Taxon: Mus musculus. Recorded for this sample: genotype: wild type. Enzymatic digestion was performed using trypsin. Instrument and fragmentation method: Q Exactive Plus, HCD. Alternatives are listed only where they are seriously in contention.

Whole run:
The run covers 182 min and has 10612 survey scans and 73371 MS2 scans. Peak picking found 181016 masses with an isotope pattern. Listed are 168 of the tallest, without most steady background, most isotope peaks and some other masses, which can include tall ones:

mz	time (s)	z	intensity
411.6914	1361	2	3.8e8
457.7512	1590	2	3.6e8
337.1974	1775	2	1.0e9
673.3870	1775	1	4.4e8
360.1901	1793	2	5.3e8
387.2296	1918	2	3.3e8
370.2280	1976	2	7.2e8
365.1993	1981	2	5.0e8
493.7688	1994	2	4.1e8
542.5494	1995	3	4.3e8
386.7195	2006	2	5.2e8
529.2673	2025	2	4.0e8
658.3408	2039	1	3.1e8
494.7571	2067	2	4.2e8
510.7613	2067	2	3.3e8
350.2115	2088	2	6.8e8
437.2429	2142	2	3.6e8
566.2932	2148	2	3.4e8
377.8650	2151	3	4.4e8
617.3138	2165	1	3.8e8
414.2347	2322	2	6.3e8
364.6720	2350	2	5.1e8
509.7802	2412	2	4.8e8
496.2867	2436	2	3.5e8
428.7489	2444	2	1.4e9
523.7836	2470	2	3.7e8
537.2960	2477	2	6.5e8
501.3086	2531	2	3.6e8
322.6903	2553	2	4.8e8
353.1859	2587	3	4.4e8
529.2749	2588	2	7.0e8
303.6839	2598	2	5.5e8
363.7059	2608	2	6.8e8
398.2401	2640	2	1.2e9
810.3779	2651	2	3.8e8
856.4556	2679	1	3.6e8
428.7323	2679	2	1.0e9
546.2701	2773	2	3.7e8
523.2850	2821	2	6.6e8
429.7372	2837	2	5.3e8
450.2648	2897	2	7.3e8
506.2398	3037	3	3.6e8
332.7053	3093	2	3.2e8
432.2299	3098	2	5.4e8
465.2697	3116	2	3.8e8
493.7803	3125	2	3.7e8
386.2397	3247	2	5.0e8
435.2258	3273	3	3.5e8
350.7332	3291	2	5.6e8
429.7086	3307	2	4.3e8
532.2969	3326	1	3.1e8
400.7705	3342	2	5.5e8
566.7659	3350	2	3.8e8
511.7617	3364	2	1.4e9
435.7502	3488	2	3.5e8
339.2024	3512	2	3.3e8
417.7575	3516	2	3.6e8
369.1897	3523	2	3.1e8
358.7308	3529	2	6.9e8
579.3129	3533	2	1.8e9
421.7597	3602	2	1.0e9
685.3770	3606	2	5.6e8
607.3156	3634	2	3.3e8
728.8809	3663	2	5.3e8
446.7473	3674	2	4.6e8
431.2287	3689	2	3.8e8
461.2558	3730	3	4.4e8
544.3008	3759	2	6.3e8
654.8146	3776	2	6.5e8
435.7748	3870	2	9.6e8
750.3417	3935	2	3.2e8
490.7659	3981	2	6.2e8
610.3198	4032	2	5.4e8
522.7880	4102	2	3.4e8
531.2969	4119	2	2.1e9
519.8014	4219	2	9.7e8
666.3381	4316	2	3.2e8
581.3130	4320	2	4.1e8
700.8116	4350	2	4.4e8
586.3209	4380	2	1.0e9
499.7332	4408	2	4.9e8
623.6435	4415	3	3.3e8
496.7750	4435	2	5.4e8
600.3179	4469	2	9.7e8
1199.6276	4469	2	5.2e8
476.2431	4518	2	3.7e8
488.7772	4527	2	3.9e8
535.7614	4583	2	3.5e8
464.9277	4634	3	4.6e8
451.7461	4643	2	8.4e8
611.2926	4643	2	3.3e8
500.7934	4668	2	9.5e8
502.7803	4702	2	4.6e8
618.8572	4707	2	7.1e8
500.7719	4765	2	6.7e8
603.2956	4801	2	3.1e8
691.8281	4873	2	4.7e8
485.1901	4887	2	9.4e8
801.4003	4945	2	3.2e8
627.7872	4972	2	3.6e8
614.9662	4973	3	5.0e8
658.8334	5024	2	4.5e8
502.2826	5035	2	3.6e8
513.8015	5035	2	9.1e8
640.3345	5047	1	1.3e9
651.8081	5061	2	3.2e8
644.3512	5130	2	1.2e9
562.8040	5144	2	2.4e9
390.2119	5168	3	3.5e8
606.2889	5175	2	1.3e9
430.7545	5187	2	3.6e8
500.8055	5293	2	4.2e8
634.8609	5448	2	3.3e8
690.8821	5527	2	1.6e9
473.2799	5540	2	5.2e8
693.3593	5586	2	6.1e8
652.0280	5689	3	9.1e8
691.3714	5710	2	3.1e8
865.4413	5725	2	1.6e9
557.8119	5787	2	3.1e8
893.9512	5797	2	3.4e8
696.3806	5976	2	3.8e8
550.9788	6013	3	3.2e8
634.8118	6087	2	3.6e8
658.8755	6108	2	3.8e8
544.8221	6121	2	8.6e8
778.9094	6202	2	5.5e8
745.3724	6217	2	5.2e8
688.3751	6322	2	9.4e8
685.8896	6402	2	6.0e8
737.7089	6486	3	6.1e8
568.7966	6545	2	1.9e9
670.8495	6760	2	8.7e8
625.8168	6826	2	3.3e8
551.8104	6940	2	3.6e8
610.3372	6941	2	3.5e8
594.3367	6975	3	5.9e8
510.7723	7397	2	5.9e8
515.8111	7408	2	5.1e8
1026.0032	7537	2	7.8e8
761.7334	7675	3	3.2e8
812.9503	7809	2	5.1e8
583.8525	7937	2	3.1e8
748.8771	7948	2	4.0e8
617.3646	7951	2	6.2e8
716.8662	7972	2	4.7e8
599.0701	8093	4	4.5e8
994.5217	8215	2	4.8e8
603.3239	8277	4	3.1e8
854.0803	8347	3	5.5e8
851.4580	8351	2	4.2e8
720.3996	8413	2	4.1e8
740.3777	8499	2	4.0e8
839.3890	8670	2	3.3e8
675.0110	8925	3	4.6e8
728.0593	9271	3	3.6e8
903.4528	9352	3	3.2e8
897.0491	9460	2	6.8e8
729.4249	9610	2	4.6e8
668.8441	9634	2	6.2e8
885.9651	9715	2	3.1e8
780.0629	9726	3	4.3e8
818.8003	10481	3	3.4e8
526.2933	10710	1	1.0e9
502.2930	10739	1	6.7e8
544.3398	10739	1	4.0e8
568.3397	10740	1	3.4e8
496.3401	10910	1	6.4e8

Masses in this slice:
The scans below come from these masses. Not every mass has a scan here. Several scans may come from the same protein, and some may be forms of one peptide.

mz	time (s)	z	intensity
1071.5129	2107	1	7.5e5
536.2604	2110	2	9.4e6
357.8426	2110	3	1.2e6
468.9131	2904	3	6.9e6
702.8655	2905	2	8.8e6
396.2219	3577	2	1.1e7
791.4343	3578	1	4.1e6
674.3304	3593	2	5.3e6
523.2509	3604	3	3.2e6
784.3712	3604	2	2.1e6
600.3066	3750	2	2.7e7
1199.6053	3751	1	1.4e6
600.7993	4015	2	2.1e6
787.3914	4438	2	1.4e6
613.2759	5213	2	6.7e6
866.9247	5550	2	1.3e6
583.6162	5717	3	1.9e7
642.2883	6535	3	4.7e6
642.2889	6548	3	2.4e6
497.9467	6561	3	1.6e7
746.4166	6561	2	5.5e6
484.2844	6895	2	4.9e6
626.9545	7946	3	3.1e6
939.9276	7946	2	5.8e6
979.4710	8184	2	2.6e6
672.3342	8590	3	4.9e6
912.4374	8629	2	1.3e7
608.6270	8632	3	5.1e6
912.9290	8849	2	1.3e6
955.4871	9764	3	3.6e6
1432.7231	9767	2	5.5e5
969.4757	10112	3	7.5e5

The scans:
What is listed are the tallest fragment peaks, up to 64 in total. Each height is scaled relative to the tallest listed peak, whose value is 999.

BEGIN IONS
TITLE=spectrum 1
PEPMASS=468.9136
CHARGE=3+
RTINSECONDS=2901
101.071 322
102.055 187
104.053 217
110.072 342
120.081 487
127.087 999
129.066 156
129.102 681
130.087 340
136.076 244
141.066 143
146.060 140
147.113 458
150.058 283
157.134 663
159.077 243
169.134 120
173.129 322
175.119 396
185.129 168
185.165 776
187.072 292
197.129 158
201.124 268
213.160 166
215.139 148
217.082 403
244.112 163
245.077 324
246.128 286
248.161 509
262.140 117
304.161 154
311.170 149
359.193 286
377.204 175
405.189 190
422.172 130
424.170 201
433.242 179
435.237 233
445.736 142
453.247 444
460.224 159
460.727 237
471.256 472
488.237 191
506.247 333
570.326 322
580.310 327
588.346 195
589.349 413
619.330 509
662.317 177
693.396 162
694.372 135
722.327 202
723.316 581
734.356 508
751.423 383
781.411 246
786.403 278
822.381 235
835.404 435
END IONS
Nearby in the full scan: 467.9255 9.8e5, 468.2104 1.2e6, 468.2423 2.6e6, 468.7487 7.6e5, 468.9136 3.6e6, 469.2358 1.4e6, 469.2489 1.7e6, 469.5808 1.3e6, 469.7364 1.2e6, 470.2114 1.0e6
Best hit: KGPSTVTDLEETK, very strong, 99%
Source protein: AP-2 complex subunit alpha-2 (Ap2a2, P17427)
Labelled peaks:
ion	m/z
y1	147.11
y2	248.16
y3	377.20
y4	506.25
y5	619.33
y6	734.36
y7	835.40
b5	471.26
b6	570.33
b8	786.40
y1-18	129.10
y1-17	130.09
y3-18	359.19
y4-18	488.24
b5-18	453.25
imm E	102.06

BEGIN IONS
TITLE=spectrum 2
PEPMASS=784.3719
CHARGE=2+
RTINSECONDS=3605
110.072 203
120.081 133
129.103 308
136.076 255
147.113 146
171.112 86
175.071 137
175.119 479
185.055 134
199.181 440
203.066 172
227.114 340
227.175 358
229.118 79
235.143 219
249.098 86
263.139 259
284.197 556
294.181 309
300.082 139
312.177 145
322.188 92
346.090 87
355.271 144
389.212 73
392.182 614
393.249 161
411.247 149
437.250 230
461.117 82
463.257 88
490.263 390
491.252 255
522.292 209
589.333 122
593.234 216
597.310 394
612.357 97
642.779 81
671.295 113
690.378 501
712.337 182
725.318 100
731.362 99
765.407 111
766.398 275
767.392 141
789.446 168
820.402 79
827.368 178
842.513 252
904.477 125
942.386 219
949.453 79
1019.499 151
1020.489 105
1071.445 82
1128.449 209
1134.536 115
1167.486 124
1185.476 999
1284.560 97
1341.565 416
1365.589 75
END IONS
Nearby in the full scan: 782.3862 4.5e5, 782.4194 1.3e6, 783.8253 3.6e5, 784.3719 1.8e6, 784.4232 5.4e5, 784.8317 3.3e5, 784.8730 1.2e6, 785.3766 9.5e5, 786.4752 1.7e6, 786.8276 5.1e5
Best hit: ILGVGGEDDDGEVHR, very strong, 99%
Source protein: Tumor protein p53-inducible protein 11 (Trp53i11, Q4QQM4)
Labelled peaks:
ion	m/z
y1	175.12
y2	312.18
y3	411.25
y5	597.31
y6	712.34
y7	827.37
y8	942.39
y9	1071.45
y10	1128.45
y11	1185.48
y11^2+	593.23
y12	1284.56
y12^2+	642.78
y13	1341.57
y13^2+	671.30
b2	227.18
b3	284.20
y11-18	1167.49
a2	199.18
int. LG	171.11
int. EV	229.12
int. DDD	346.09
imm H	110.07
Likely interfering peptide: DSDDDDDVTVTVDR [z=2] - b2 203.07, y3 389.21, y4 490.26, y5 589.33, y6 690.38, y7 789.45, y8 904.48, y9 1019.50

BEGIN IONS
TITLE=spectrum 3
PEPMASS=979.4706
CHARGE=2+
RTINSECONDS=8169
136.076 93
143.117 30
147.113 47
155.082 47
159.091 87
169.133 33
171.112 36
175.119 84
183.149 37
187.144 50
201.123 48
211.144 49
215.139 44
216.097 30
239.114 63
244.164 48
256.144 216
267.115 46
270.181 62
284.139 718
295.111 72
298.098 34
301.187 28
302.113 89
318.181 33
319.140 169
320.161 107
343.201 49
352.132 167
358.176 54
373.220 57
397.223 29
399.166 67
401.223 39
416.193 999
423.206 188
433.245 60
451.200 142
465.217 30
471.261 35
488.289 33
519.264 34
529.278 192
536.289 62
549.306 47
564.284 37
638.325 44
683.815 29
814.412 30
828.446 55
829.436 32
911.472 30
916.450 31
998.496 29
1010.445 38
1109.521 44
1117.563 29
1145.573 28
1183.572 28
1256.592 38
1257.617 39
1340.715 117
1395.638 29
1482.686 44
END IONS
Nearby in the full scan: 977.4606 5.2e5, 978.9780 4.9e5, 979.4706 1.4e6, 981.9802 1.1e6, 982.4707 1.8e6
Best hit: QSFLSYN[+0.9840]GAEQFLEPAR, very weak, 35% / TGPNFGRQFYMC[+57.0215]ARPR, very weak, 20%
More than one sequence is compatible with the scan.
Source protein: ATP-binding cassette sub-family B member 10, mitochondrial (Abcb10, Q9JI39), if the peptide is right
Labelled peaks (first sequence):
ion	m/z
y1	175.12
y10	1117.56
y13	1482.69
b2	216.10
imm Y	136.08

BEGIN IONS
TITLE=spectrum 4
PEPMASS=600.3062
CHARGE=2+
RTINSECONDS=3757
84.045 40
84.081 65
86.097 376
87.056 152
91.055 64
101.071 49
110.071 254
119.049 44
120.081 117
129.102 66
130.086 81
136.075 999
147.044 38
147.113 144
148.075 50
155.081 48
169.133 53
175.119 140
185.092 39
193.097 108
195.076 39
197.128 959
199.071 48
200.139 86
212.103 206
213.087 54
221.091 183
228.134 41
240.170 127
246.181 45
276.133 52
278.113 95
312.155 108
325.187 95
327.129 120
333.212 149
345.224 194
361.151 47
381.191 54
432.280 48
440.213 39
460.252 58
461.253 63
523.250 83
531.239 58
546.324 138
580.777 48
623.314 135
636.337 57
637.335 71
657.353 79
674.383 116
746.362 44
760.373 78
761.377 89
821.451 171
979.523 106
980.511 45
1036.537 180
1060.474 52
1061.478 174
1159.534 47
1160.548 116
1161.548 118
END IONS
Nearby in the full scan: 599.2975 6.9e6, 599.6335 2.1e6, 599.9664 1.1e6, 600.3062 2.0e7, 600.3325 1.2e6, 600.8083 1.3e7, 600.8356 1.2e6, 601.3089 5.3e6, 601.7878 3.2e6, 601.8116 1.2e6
Best hit: YGGTFQNVSVK, very strong, 99%
Source protein: AP-2 complex subunit alpha-2 (Ap2a2, P17427)
Labelled peaks:
ion	m/z
y1	147.11
y2	246.18
y3	333.21
y4	432.28
y5	546.32
y6	674.38
y7	821.45
y9	979.52
y10	1036.54
b2	221.09
b3	278.11
y1-18	129.10
y1-17	130.09
y6-17	657.35
b4-18	361.15
a2	193.10
imm Q-17	84.05
imm K-17	84.08
imm N	87.06
imm Q	101.07
imm F	120.08
imm Y	136.08

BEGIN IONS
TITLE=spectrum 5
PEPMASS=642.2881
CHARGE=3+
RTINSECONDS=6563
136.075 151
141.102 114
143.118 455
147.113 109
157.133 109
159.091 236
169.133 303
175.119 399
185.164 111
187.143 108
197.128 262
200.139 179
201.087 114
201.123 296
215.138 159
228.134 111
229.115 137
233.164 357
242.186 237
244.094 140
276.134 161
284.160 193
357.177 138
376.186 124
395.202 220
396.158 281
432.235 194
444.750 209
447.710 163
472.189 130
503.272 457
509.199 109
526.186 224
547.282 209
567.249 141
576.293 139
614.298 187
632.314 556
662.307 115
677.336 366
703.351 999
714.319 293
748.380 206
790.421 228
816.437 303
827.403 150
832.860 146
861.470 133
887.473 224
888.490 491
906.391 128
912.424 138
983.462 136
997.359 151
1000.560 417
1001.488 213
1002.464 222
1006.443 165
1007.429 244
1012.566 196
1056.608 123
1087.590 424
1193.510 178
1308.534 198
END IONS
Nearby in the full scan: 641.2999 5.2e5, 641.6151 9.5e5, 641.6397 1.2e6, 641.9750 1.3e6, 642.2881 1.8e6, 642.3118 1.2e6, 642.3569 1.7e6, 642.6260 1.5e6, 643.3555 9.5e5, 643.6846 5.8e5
Best hit: IFDLQDWSQ[+0.9840]EDERDK, strong, 85%
Source protein: Succinate--CoA ligase [ADP-forming] subunit beta, mitochondrial (Sucla2, Q9Z2I9)
Labelled peaks:
ion	m/z
y1	147.11
y4	547.28
y5	662.31
y8	1007.43
y9	1193.51
y10	1308.53
y13^2+	832.86
y14^2+	906.39
b3	376.19
a2	233.16
imm W	159.09

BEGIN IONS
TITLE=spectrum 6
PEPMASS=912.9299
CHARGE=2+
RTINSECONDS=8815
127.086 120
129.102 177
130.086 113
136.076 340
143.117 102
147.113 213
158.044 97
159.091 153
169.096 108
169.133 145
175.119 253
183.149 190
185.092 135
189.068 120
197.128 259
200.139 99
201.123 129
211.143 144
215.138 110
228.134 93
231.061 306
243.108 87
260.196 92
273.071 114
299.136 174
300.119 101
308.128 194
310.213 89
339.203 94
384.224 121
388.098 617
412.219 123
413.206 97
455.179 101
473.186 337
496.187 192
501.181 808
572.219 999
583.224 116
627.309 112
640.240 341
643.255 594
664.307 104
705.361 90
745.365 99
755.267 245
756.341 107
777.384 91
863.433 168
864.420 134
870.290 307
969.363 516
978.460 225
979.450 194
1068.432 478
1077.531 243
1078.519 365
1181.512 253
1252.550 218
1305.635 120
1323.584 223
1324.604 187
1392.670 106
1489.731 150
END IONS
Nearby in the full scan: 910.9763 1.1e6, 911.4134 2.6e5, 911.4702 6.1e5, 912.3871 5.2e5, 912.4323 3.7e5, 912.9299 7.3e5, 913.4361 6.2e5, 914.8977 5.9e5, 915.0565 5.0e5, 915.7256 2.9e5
Best hit: MGFPSN[+0.9840]IVDSAAENMIK, moderate, 70% / MGFPSNIVDSAAEN[+0.9840]MIK, very weak, 5%
The doubt is over which residue is modified.
Source protein: Succinate--CoA ligase [ADP-forming] subunit beta, mitochondrial (Sucla2, Q9Z2I9), if the peptide is right
Labelled peaks (first sequence):
ion	m/z
y1	147.11
y2	260.20
y6	705.36
y8	863.43
y9	978.46
y10	1077.53
y12	1305.64
y13	1392.67
y14	1489.73
y14^2+	745.37
b2	189.07
y1-18	129.10
y1-17	130.09

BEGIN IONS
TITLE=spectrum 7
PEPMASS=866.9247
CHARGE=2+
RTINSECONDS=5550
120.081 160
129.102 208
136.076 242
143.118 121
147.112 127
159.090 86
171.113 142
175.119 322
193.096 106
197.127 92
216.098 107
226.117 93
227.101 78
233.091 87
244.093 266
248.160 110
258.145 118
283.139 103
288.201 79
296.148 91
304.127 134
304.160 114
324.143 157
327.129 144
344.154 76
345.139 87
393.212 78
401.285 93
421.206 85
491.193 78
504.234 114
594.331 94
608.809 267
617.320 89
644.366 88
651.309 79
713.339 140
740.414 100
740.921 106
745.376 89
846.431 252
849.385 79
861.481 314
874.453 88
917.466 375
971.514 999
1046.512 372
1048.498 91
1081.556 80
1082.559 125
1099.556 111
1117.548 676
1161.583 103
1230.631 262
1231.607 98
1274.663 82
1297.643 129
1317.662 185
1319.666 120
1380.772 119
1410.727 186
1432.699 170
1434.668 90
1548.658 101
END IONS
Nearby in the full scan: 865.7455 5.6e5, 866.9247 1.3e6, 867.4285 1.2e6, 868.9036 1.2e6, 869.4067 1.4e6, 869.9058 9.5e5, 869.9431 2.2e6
Best hit: ATQDSLAEATQLAEER, very strong, 99%
Source protein: ATP-binding cassette sub-family B member 10, mitochondrial (Abcb10, Q9JI39)
Labelled peaks:
ion	m/z
y1	175.12
y2	304.16
y4	504.23
y5	617.32
y6	745.38
y7	846.43
y8	917.47
y9	1046.51
y10	1117.55
y11	1230.63
y12	1317.66
y13	1432.70
b3-18	283.14
int. TQD-18	327.13
int. TQD	345.14

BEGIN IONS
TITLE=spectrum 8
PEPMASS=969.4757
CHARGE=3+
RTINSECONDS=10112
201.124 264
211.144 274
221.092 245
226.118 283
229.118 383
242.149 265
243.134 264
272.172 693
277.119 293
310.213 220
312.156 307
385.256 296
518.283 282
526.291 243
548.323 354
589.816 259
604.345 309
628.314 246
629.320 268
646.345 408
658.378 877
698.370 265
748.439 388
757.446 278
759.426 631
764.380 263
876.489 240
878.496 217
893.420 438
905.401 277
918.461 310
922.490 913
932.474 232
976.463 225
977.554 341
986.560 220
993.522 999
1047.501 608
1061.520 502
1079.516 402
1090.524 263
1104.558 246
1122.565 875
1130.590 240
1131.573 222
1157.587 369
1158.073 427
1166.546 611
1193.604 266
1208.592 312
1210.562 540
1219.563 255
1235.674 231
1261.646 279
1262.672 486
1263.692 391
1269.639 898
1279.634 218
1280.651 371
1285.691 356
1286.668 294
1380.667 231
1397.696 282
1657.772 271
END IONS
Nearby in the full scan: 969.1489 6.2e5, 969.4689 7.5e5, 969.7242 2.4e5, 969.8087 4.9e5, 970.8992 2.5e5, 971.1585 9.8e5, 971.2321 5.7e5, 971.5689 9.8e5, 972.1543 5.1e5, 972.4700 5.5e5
Best hit: DDSYKPIVEYIDAQFEAYLQEELK, very strong, 99%
Source protein: Septin-11 (Septin11, Q8C1B7)
Labelled peaks:
ion	m/z
y4	518.28
y5	646.35
y6	759.43
y7	922.49
y8	993.52
y9	1122.57
y10	1269.64
y11	1397.70
b8	918.46
b9	1047.50
b10	1210.56
y5-17	629.32
y9-18	1104.56
int. PIV	310.21

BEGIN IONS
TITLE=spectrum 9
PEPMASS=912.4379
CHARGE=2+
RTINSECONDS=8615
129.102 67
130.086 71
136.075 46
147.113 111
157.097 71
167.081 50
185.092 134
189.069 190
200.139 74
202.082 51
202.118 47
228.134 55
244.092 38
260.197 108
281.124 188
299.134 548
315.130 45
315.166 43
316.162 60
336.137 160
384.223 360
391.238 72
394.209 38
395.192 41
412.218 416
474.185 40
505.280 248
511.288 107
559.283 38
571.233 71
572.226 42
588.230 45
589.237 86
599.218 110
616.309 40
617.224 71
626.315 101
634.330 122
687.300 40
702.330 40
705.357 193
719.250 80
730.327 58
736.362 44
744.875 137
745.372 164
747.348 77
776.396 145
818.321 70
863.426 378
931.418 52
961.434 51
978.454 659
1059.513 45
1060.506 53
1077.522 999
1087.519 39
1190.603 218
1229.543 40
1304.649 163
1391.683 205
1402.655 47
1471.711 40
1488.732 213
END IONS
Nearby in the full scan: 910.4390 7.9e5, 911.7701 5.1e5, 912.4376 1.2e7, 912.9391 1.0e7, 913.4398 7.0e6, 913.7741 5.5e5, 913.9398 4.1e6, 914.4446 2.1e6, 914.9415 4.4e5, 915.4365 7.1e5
Best hit: MGFPSNIVDSAAENMIK, very strong, 99%
Source protein: Succinate--CoA ligase [ADP-forming] subunit beta, mitochondrial (Sucla2, Q9Z2I9)
Labelled peaks:
ion	m/z
y1	147.11
y2	260.20
y3	391.24
y4	505.28
y6	705.36
y7	776.40
y8	863.43
y9	978.45
y10	1077.52
y11	1190.60
y12	1304.65
y13	1391.68
y14	1488.73
y14^2+	744.88
b2	189.07
b3	336.14
b7	747.35
b9	961.43
y1-18	129.10
y1-17	130.09
y5-18	616.31
y10-18	1059.51
y10-17	1060.51
y14-17	1471.71
y14-17^2+	736.36
b7-17	730.33
int. PS-28	157.10
int. PS-18	167.08
int. PS	185.09
int. NI-28	200.14
int. SN	202.08
int. NI	228.13
int. EN	244.09
int. PSN-18	281.12
int. PSN	299.13
int. AEN	315.13
int. SNI	315.17
int. PSNI	412.22
int. PSNIV	511.29
int. PSNIVD	626.32
y14^2+ isotope	745.37

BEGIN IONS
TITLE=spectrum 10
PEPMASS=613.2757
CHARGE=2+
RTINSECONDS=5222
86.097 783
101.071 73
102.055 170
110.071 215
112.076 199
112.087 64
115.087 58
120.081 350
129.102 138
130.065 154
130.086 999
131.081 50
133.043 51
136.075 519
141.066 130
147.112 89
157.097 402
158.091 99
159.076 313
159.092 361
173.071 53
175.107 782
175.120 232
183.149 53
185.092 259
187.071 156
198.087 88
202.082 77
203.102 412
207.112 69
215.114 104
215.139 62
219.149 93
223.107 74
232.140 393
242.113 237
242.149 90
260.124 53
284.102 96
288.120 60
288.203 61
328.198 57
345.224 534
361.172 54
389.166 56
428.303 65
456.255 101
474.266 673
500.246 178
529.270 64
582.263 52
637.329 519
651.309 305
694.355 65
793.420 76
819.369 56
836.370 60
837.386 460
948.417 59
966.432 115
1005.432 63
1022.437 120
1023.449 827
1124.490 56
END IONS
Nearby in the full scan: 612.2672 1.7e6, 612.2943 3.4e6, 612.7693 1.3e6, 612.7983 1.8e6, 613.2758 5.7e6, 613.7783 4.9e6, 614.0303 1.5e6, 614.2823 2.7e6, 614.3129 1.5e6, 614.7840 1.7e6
Best hit: unknown

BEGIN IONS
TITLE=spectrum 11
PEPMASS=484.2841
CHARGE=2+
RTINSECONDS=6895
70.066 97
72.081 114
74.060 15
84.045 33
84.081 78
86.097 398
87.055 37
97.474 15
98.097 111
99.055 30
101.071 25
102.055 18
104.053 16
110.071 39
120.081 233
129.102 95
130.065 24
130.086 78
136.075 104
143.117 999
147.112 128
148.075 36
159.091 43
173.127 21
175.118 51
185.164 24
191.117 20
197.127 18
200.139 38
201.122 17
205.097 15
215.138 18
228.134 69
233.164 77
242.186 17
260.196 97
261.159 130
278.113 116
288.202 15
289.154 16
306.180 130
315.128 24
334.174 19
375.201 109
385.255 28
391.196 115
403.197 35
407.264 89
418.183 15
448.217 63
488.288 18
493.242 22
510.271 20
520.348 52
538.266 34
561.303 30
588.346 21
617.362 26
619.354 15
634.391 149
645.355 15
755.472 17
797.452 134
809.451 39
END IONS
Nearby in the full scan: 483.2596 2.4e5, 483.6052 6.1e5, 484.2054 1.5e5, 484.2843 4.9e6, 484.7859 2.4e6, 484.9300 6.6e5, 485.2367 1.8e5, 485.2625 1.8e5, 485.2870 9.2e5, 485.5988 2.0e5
Best hit: [+57.0215]-LYNLFLK, strong, 90%
Source protein: Succinate--CoA ligase [ADP-forming] subunit beta, mitochondrial (Sucla2, Q9Z2I9)
Labelled peaks:
ion	m/z
y1	147.11
y2	260.20
y3	407.26
y4	520.35
y5	634.39
y6	797.45
b2	334.17
b3	448.22
b4	561.30
y1-18	129.10
y1-17	130.09
y2-18	242.19
y5-17	617.36
a1	143.12
a2	306.18
int. NL-28	200.14
int. NL	228.13
int. LF-28	233.16
int. LF	261.16
int. YN	278.11
int. NLF	375.20
int. YNL	391.20
int. NLFL	488.29
int. YNLF	538.27
imm K-17	84.08
imm L/I	86.10
imm N	87.06
imm F	120.08
imm Y	136.08

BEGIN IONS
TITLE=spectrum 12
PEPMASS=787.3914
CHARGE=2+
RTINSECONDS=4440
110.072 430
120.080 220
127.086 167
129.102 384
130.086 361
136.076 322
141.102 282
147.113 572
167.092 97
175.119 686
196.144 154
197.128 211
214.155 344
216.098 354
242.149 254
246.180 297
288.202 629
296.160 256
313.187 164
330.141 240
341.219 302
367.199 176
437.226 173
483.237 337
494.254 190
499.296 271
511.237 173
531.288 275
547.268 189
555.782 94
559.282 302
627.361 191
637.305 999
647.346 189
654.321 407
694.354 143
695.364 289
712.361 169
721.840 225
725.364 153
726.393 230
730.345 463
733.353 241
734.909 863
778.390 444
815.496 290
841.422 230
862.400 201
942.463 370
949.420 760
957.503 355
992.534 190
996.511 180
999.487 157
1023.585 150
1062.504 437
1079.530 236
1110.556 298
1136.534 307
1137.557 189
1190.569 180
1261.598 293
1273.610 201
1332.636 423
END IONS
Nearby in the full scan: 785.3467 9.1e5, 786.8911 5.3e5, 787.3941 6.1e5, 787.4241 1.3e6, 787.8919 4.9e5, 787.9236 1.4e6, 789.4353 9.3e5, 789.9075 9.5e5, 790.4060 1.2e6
Best hit: QLAAQISESDLNER, very strong, 99%
Source protein: Ryanodine receptor 2 (Ryr2, E9Q401)
Labelled peaks:
ion	m/z
y1	175.12
y4	531.29
y6	733.35
y8	949.42
y9	1062.50
y10	1190.57
y11	1261.60
y12	1332.64
b2	242.15
b3	313.19
b3-17	296.16
b4-17	367.20
a2	214.16
prec-18^2+	778.39

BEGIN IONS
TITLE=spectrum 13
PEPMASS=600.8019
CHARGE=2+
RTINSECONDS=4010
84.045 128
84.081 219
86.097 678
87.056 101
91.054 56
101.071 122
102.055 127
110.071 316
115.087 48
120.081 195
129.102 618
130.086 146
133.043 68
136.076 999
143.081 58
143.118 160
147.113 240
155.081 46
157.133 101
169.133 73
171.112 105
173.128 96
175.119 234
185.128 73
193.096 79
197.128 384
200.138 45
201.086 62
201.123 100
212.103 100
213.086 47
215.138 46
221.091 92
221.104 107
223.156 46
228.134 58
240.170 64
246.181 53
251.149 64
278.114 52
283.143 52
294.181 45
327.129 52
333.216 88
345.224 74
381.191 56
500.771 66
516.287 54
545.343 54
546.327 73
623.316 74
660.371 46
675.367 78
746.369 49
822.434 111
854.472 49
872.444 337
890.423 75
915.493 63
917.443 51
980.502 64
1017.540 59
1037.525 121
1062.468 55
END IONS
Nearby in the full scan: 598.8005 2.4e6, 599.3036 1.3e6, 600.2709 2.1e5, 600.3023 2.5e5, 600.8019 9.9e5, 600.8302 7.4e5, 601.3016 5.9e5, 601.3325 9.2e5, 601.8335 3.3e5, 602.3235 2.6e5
Compared with scan 4, the neutral mass is about 0.99 Da heavier. Shared peaks include scan 4's b2, b3, y1, y2, y3 and y5. Moved by the same mass: that scan's y6 to 675.37, y7 to 822.43, y9 to 980.50, y10 to 1037.53.
Best hit: YGGTFQ[+0.9840]NVSVK, strong, 90% / YGGTFQN[+0.9840]VSVK, very weak, 10%
The doubt is over which residue is modified.
Source protein: AP-2 complex subunit alpha-2 (Ap2a2, P17427)
Labelled peaks (first sequence):
ion	m/z
y1	147.11
y2	246.18
y3	333.22
y5	546.33
y6	675.37
y7	822.43
y9	980.50
y10	1037.53
b2	221.09
b3	278.11
y1-18	129.10
y1-17	130.09
a2	193.10
imm K-17	84.08
imm N	87.06
imm F	120.08
imm Y	136.08

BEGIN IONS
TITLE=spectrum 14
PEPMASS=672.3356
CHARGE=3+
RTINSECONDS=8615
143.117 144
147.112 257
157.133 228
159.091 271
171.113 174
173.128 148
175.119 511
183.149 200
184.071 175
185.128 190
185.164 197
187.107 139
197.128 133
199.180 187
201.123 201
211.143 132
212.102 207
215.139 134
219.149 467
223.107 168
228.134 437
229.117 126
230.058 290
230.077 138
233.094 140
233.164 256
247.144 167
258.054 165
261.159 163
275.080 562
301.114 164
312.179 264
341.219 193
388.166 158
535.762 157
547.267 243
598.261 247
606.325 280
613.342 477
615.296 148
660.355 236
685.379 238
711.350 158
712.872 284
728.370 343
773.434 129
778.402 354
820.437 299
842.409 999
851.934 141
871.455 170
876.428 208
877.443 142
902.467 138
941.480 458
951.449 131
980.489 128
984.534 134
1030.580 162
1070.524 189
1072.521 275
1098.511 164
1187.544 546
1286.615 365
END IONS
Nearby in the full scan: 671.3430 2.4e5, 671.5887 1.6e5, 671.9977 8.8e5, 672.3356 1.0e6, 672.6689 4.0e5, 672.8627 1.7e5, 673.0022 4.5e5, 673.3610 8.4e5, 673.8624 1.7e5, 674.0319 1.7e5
Best hit: unassigned

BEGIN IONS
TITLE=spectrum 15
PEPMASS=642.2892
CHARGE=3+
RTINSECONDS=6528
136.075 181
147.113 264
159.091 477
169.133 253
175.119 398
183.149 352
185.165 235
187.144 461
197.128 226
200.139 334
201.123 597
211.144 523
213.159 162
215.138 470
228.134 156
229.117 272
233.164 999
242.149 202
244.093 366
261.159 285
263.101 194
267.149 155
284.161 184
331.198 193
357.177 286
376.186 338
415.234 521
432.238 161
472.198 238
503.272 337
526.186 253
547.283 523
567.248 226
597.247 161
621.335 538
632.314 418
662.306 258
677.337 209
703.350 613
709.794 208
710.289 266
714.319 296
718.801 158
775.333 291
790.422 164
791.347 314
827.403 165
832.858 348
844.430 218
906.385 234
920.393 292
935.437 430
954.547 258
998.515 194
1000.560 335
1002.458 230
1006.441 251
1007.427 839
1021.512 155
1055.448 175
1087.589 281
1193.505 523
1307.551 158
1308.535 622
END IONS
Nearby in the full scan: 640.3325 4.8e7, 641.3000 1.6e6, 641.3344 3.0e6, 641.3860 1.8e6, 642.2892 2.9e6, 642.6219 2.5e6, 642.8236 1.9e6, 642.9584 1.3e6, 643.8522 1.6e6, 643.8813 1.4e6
The same precursor as scan 5. Recurring here: that scan's y1, y4, y5, y8, y9, y10, y13^2+ and y14^2+.
Best hit: IFDLQDWSQ[+0.9840]EDERDK, very strong, 99%
Source protein: Succinate--CoA ligase [ADP-forming] subunit beta, mitochondrial (Sucla2, Q9Z2I9)
Labelled peaks:
ion	m/z
y1	147.11
y4	547.28
y5	662.31
y6	791.35
y7	920.39
y8	1007.43
y9	1193.51
y9^2+	597.25
y10	1308.54
y11^2+	718.80
y12^2+	775.33
y13^2+	832.86
y14^2+	906.39
b2	261.16
b3	376.19
y11-18^2+	709.79
y11-17^2+	710.29
a2	233.16
int. DLQ	357.18
imm W	159.09

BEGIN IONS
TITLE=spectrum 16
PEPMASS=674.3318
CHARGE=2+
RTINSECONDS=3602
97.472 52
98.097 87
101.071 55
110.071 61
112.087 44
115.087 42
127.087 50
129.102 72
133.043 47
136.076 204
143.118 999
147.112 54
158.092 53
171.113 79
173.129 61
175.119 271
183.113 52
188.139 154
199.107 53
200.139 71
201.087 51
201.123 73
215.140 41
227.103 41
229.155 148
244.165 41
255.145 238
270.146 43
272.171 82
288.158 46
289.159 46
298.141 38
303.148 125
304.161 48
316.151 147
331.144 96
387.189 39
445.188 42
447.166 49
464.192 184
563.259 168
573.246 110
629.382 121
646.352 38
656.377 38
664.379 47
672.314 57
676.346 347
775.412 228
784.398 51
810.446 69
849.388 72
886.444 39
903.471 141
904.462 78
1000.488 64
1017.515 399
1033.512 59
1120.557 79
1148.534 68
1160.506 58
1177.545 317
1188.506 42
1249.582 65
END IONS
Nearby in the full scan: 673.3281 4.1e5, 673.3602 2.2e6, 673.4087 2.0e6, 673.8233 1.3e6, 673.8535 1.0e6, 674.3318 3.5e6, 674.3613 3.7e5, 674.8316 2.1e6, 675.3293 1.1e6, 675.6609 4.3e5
Best hit: [+57.0215]-IC[+57.0215]NQVLVC[+57.0215]ER, strong, 85%
Source protein: Succinate--CoA ligase [ADP-forming] subunit beta, mitochondrial (Sucla2, Q9Z2I9)
Labelled peaks:
ion	m/z
y1	175.12
y2	304.16
y3	464.19
y4	563.26
y5	676.35
y6	775.41
y7	903.47
y8	1017.52
y9	1177.55
b1	171.11
b2	331.14
b3	445.19
b4	573.25
b5	672.31
y1-17	158.09
y3-17	447.17
y7-17	886.44
y8-17	1000.49
a1	143.12
a2	303.15
imm Q	101.07
imm R-17	112.09
imm C(cam)	133.04

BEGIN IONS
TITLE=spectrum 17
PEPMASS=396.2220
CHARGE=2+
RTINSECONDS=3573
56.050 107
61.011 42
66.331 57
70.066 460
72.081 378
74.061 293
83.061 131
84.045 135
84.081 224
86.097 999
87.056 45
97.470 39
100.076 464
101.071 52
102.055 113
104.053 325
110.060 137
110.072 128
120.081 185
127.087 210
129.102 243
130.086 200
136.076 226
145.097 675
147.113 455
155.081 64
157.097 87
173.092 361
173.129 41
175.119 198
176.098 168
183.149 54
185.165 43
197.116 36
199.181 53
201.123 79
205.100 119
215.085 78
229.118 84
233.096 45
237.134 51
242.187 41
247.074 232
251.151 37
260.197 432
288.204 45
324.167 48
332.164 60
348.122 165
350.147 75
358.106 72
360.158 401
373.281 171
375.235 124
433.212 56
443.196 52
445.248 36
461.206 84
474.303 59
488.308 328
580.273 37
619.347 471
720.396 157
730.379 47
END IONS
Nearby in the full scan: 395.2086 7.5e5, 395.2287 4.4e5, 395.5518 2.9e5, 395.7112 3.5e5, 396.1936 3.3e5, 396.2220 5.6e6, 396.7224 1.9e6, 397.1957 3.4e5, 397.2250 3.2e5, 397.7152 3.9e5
Best hit: ATMDIIK, very strong, 99%
Source protein: Succinate--CoA ligase [ADP-forming] subunit beta, mitochondrial (Sucla2, Q9Z2I9)
Labelled peaks:
ion	m/z
y1	147.11
y2	260.20
y3	373.28
y4	488.31
y5	619.35
y6	720.40
b2	173.09
y1-18	129.10
y1-17	130.09
y2-18	242.19
b2-18	155.08
a2	145.10
int. DI-28	201.12
int. TM-28	205.10
int. TM-18	215.09
int. DI	229.12
int. TM	233.10
int. MD	247.07
int. TMD	348.12
int. MDI	360.16
int. TMDI	461.21
imm T	74.06
imm K-17	84.08
imm L/I	86.10
imm M	104.05

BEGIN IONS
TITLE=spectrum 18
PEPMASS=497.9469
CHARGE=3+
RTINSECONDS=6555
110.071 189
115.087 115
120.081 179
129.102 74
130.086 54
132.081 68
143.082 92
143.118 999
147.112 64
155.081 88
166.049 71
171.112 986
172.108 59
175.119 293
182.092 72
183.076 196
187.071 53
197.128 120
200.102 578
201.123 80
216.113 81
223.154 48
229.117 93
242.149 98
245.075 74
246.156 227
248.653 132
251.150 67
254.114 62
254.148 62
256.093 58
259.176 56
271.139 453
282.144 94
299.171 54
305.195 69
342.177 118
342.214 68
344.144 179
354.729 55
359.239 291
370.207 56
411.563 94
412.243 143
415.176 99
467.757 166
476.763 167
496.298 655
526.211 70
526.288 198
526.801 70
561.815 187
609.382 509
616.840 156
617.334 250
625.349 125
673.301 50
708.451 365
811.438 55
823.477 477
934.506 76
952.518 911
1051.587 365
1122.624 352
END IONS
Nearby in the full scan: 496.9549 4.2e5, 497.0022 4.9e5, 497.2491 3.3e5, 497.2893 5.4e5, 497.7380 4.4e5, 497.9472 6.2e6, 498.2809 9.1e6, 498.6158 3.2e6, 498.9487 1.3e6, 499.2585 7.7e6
Best hit: VAAQAVEDVLHIAR, very strong, 99%
Source protein: NAD kinase 2, mitochondrial (Nadk2, Q8C5H8)
Labelled peaks:
ion	m/z
y1	175.12
y2	246.16
y3	359.24
y4	496.30
y4^2+	248.65
y5	609.38
y5^2+	305.20
y6	708.45
y6^2+	354.73
y7	823.48
y7^2+	412.24
y8	952.52
y8^2+	476.76
y9	1051.59
y10	1122.62
y10^2+	561.82
b2	171.11
b3	242.15
b4	370.21
y3-17	342.21
y8-18	934.51
y8-18^2+	467.76
y11-18^2+	616.84
y11-17^2+	617.33
a2	143.12
int. AA-28	115.09
int. AA	143.08
int. AQ-28	172.11
int. AQ	200.10
int. VE-28	201.12
int. LH-28	223.15
int. VE	229.12
int. ED	245.08
int. LH	251.15
int. AAQ	271.14
int. QAV	299.17
int. AAQA	342.18
int. VED	344.14
imm H	110.07

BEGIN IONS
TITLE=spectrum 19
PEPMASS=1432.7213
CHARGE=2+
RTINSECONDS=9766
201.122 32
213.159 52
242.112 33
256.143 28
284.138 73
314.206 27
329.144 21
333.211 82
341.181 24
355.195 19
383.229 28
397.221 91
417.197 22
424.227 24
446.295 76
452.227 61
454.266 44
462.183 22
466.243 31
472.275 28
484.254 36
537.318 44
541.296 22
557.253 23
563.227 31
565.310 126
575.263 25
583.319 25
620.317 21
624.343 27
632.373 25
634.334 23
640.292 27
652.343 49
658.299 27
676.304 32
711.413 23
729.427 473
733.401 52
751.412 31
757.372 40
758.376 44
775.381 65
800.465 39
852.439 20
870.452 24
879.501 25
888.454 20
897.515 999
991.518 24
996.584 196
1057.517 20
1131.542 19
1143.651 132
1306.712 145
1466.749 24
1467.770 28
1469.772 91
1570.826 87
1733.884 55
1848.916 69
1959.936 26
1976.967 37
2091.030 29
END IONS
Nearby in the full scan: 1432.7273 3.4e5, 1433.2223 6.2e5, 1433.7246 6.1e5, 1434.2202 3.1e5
Best hit: IVTSASTDLQDYTYYFVPAPWLSVK, very strong, 99%
Source protein: AP-2 complex subunit alpha-2 (Ap2a2, P17427)
Labelled peaks:
ion	m/z
y3	333.21
y4	446.30
y5	632.37
y6	729.43
y7	800.47
y8	897.52
y9	996.58
y10	1143.65
y11	1306.71
y12	1469.77
y13	1570.83
y14	1733.88
y15	1848.92
y16	1976.97
b2	213.16
b3	314.21
b5	472.28
b8	775.38
b9	888.45
b11	1131.54
y6-18	711.41
y8-18	879.50
y16-17	1959.94
b4-18	383.23
b5-18	454.27
b6-18	541.30
b8-18	757.37
b9-18	870.45
int. VT	201.12
int. PW-28	256.14
int. PW	284.14
int. PWL	397.22
int. STDL	417.20
int. PAPW	452.23
int. PWLS	484.25
int. PAPWL	565.31
int. PWLSV	583.32
int. PAPWLS	652.34

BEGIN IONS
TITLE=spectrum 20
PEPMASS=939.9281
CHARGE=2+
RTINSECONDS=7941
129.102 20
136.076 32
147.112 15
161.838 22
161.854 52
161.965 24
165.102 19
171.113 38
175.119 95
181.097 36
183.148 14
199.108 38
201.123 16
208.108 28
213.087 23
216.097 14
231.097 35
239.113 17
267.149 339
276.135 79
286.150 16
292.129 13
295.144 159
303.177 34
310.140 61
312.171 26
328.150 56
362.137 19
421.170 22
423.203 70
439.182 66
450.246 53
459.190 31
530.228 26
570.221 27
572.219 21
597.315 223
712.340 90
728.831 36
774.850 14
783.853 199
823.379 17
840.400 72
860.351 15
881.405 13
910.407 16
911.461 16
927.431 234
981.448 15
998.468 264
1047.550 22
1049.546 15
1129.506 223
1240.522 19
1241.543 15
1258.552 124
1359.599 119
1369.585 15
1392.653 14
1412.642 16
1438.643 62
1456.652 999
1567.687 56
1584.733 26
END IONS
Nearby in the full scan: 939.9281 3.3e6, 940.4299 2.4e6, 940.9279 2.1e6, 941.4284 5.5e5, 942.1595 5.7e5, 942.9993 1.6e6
Best hit: FFQPTEMASQDFFQR, very strong, 99%
Source protein: AP-2 complex subunit alpha-2 (Ap2a2, P17427)
Labelled peaks:
ion	m/z
y1	175.12
y2	303.18
y3	450.25
y4	597.32
y5	712.34
y6	840.40
y7	927.43
y8	998.47
y9	1129.51
y10	1258.55
y11	1359.60
y12	1456.65
y12^2+	728.83
b2	295.14
b3	423.20
y2-17	286.15
y6-17	823.38
y7-17	910.41
y8-17	981.45
y12-18	1438.64
y13-17	1567.69
y13-18^2+	783.85
a2	267.15
int. PT-28	171.11
int. PT-18	181.10
int. PT	199.11
int. TE-18	213.09
int. SQ	216.10
int. TE	231.10
int. FQ	276.14
int. PTE-18	310.14
int. PTE	328.15
int. TEM	362.14
int. PTEM	459.19
int. PTEMA	530.23

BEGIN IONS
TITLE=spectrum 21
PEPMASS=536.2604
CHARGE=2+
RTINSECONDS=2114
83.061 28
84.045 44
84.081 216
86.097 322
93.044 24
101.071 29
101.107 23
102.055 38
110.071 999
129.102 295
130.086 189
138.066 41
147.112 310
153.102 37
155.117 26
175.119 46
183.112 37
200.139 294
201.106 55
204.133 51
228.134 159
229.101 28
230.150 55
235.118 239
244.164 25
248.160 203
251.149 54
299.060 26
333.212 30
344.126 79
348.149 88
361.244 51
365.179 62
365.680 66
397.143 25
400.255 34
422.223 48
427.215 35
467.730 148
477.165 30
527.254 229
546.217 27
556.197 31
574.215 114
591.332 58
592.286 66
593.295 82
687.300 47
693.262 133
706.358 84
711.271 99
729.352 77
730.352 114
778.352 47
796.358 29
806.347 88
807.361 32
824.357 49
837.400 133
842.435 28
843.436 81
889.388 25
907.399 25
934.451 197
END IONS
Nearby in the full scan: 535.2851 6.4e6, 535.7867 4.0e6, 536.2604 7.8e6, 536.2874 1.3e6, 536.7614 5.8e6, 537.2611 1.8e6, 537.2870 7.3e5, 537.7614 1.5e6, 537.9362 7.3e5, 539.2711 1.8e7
Best hit: HPMDTEITK, very strong, 99%
Source protein: AP-2 complex subunit alpha-2 (Ap2a2, P17427)
Labelled peaks:
ion	m/z
y1	147.11
y2	248.16
y3	361.24
y5	591.33
y6	706.36
y7	837.40
y8	934.45
y8^2+	467.73
b2	235.12
b6	711.27
b7	824.36
y1-18	129.10
y1-17	130.09
y2-18	230.15
b3-18	348.15
b6-18	693.26
b7-18	806.35
b8-18	907.40
a7	796.36
prec-18^2+	527.25
int. PM-28	201.11
int. PM	229.10
int. PMD	344.13
int. MDTE	477.17
int. PMDTE	574.22
int. PMDTEI	687.30
imm E-18	84.05
imm K-17	84.08
imm L/I	86.10
imm K	101.11
imm E	102.06
imm H	110.07

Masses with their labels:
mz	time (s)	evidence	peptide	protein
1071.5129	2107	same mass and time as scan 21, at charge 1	HPMDTEITK	Ap2a2
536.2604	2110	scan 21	HPMDTEITK	Ap2a2
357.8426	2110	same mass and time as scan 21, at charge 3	HPMDTEITK	Ap2a2
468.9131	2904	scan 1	KGPSTVTDLEETK	Ap2a2
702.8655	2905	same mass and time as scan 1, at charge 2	KGPSTVTDLEETK	Ap2a2
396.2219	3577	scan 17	ATMDIIK	Sucla2
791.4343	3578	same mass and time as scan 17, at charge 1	ATMDIIK	Sucla2
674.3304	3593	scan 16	[+57.0215]-IC[+57.0215]NQVLVC[+57.0215]ER	Sucla2
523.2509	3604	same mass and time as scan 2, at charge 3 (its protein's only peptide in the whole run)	ILGVGGEDDDGEVHR	Trp53i11 (rests on one peptide)
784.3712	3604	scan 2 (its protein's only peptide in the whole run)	ILGVGGEDDDGEVHR	Trp53i11 (rests on one peptide)
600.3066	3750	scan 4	YGGTFQNVSVK	Ap2a2
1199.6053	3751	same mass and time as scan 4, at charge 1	YGGTFQNVSVK	Ap2a2
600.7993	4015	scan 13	YGGTFQ[+0.9840]NVSVK (site uncertain)	Ap2a2
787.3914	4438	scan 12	QLAAQISESDLNER	Ryr2
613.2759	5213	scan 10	not assigned	-
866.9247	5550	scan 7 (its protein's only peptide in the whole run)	ATQDSLAEATQLAEER	Abcb10 (rests on one peptide)
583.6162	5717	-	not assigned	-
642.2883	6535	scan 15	IFDLQDWSQ[+0.9840]EDERDK	Sucla2
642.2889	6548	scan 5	IFDLQDWSQ[+0.9840]EDERDK	Sucla2
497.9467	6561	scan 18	VAAQAVEDVLHIAR	Nadk2
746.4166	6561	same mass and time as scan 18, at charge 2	VAAQAVEDVLHIAR	Nadk2
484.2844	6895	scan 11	[+57.0215]-LYNLFLK	Sucla2
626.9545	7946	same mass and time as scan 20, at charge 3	FFQPTEMASQDFFQR	Ap2a2
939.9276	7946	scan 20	FFQPTEMASQDFFQR	Ap2a2
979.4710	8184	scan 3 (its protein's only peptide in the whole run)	QSFLSYN[+0.9840]GAEQFLEPAR (only a guess)	Abcb10, if the peptide is right (rests on one peptide)
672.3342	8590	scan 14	not assigned	-
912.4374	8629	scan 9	MGFPSNIVDSAAENMIK	Sucla2
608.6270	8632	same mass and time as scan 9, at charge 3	MGFPSNIVDSAAENMIK	Sucla2
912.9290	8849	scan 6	MGFPSN[+0.9840]IVDSAAENMIK (uncertain)	Sucla2, if the peptide is right
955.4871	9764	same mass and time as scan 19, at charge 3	IVTSASTDLQDYTYYFVPAPWLSVK	Ap2a2
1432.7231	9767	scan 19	IVTSASTDLQDYTYYFVPAPWLSVK	Ap2a2
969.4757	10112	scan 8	DDSYKPIVEYIDAQFEAYLQEELK	Septin11

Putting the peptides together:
- Scans 1, 4, 13, 19, 20 and 21: 5 peptides of AP-2 complex subunit alpha-2 (Ap2a2, P17427). These scans cover residues 236-260, 619-631, 807-817, 825-839 and 858-866 of its 938 residues.
- Scans 5, 9, 11, 15, 16 and 17: 5 peptides of Succinate--CoA ligase [ADP-forming] subunit beta, mitochondrial (Sucla2, Q9Z2I9). These scans cover residues 151-160, 226-249, 288-302 and 330-336 of its 463 residues. Scan 6 may belong here too.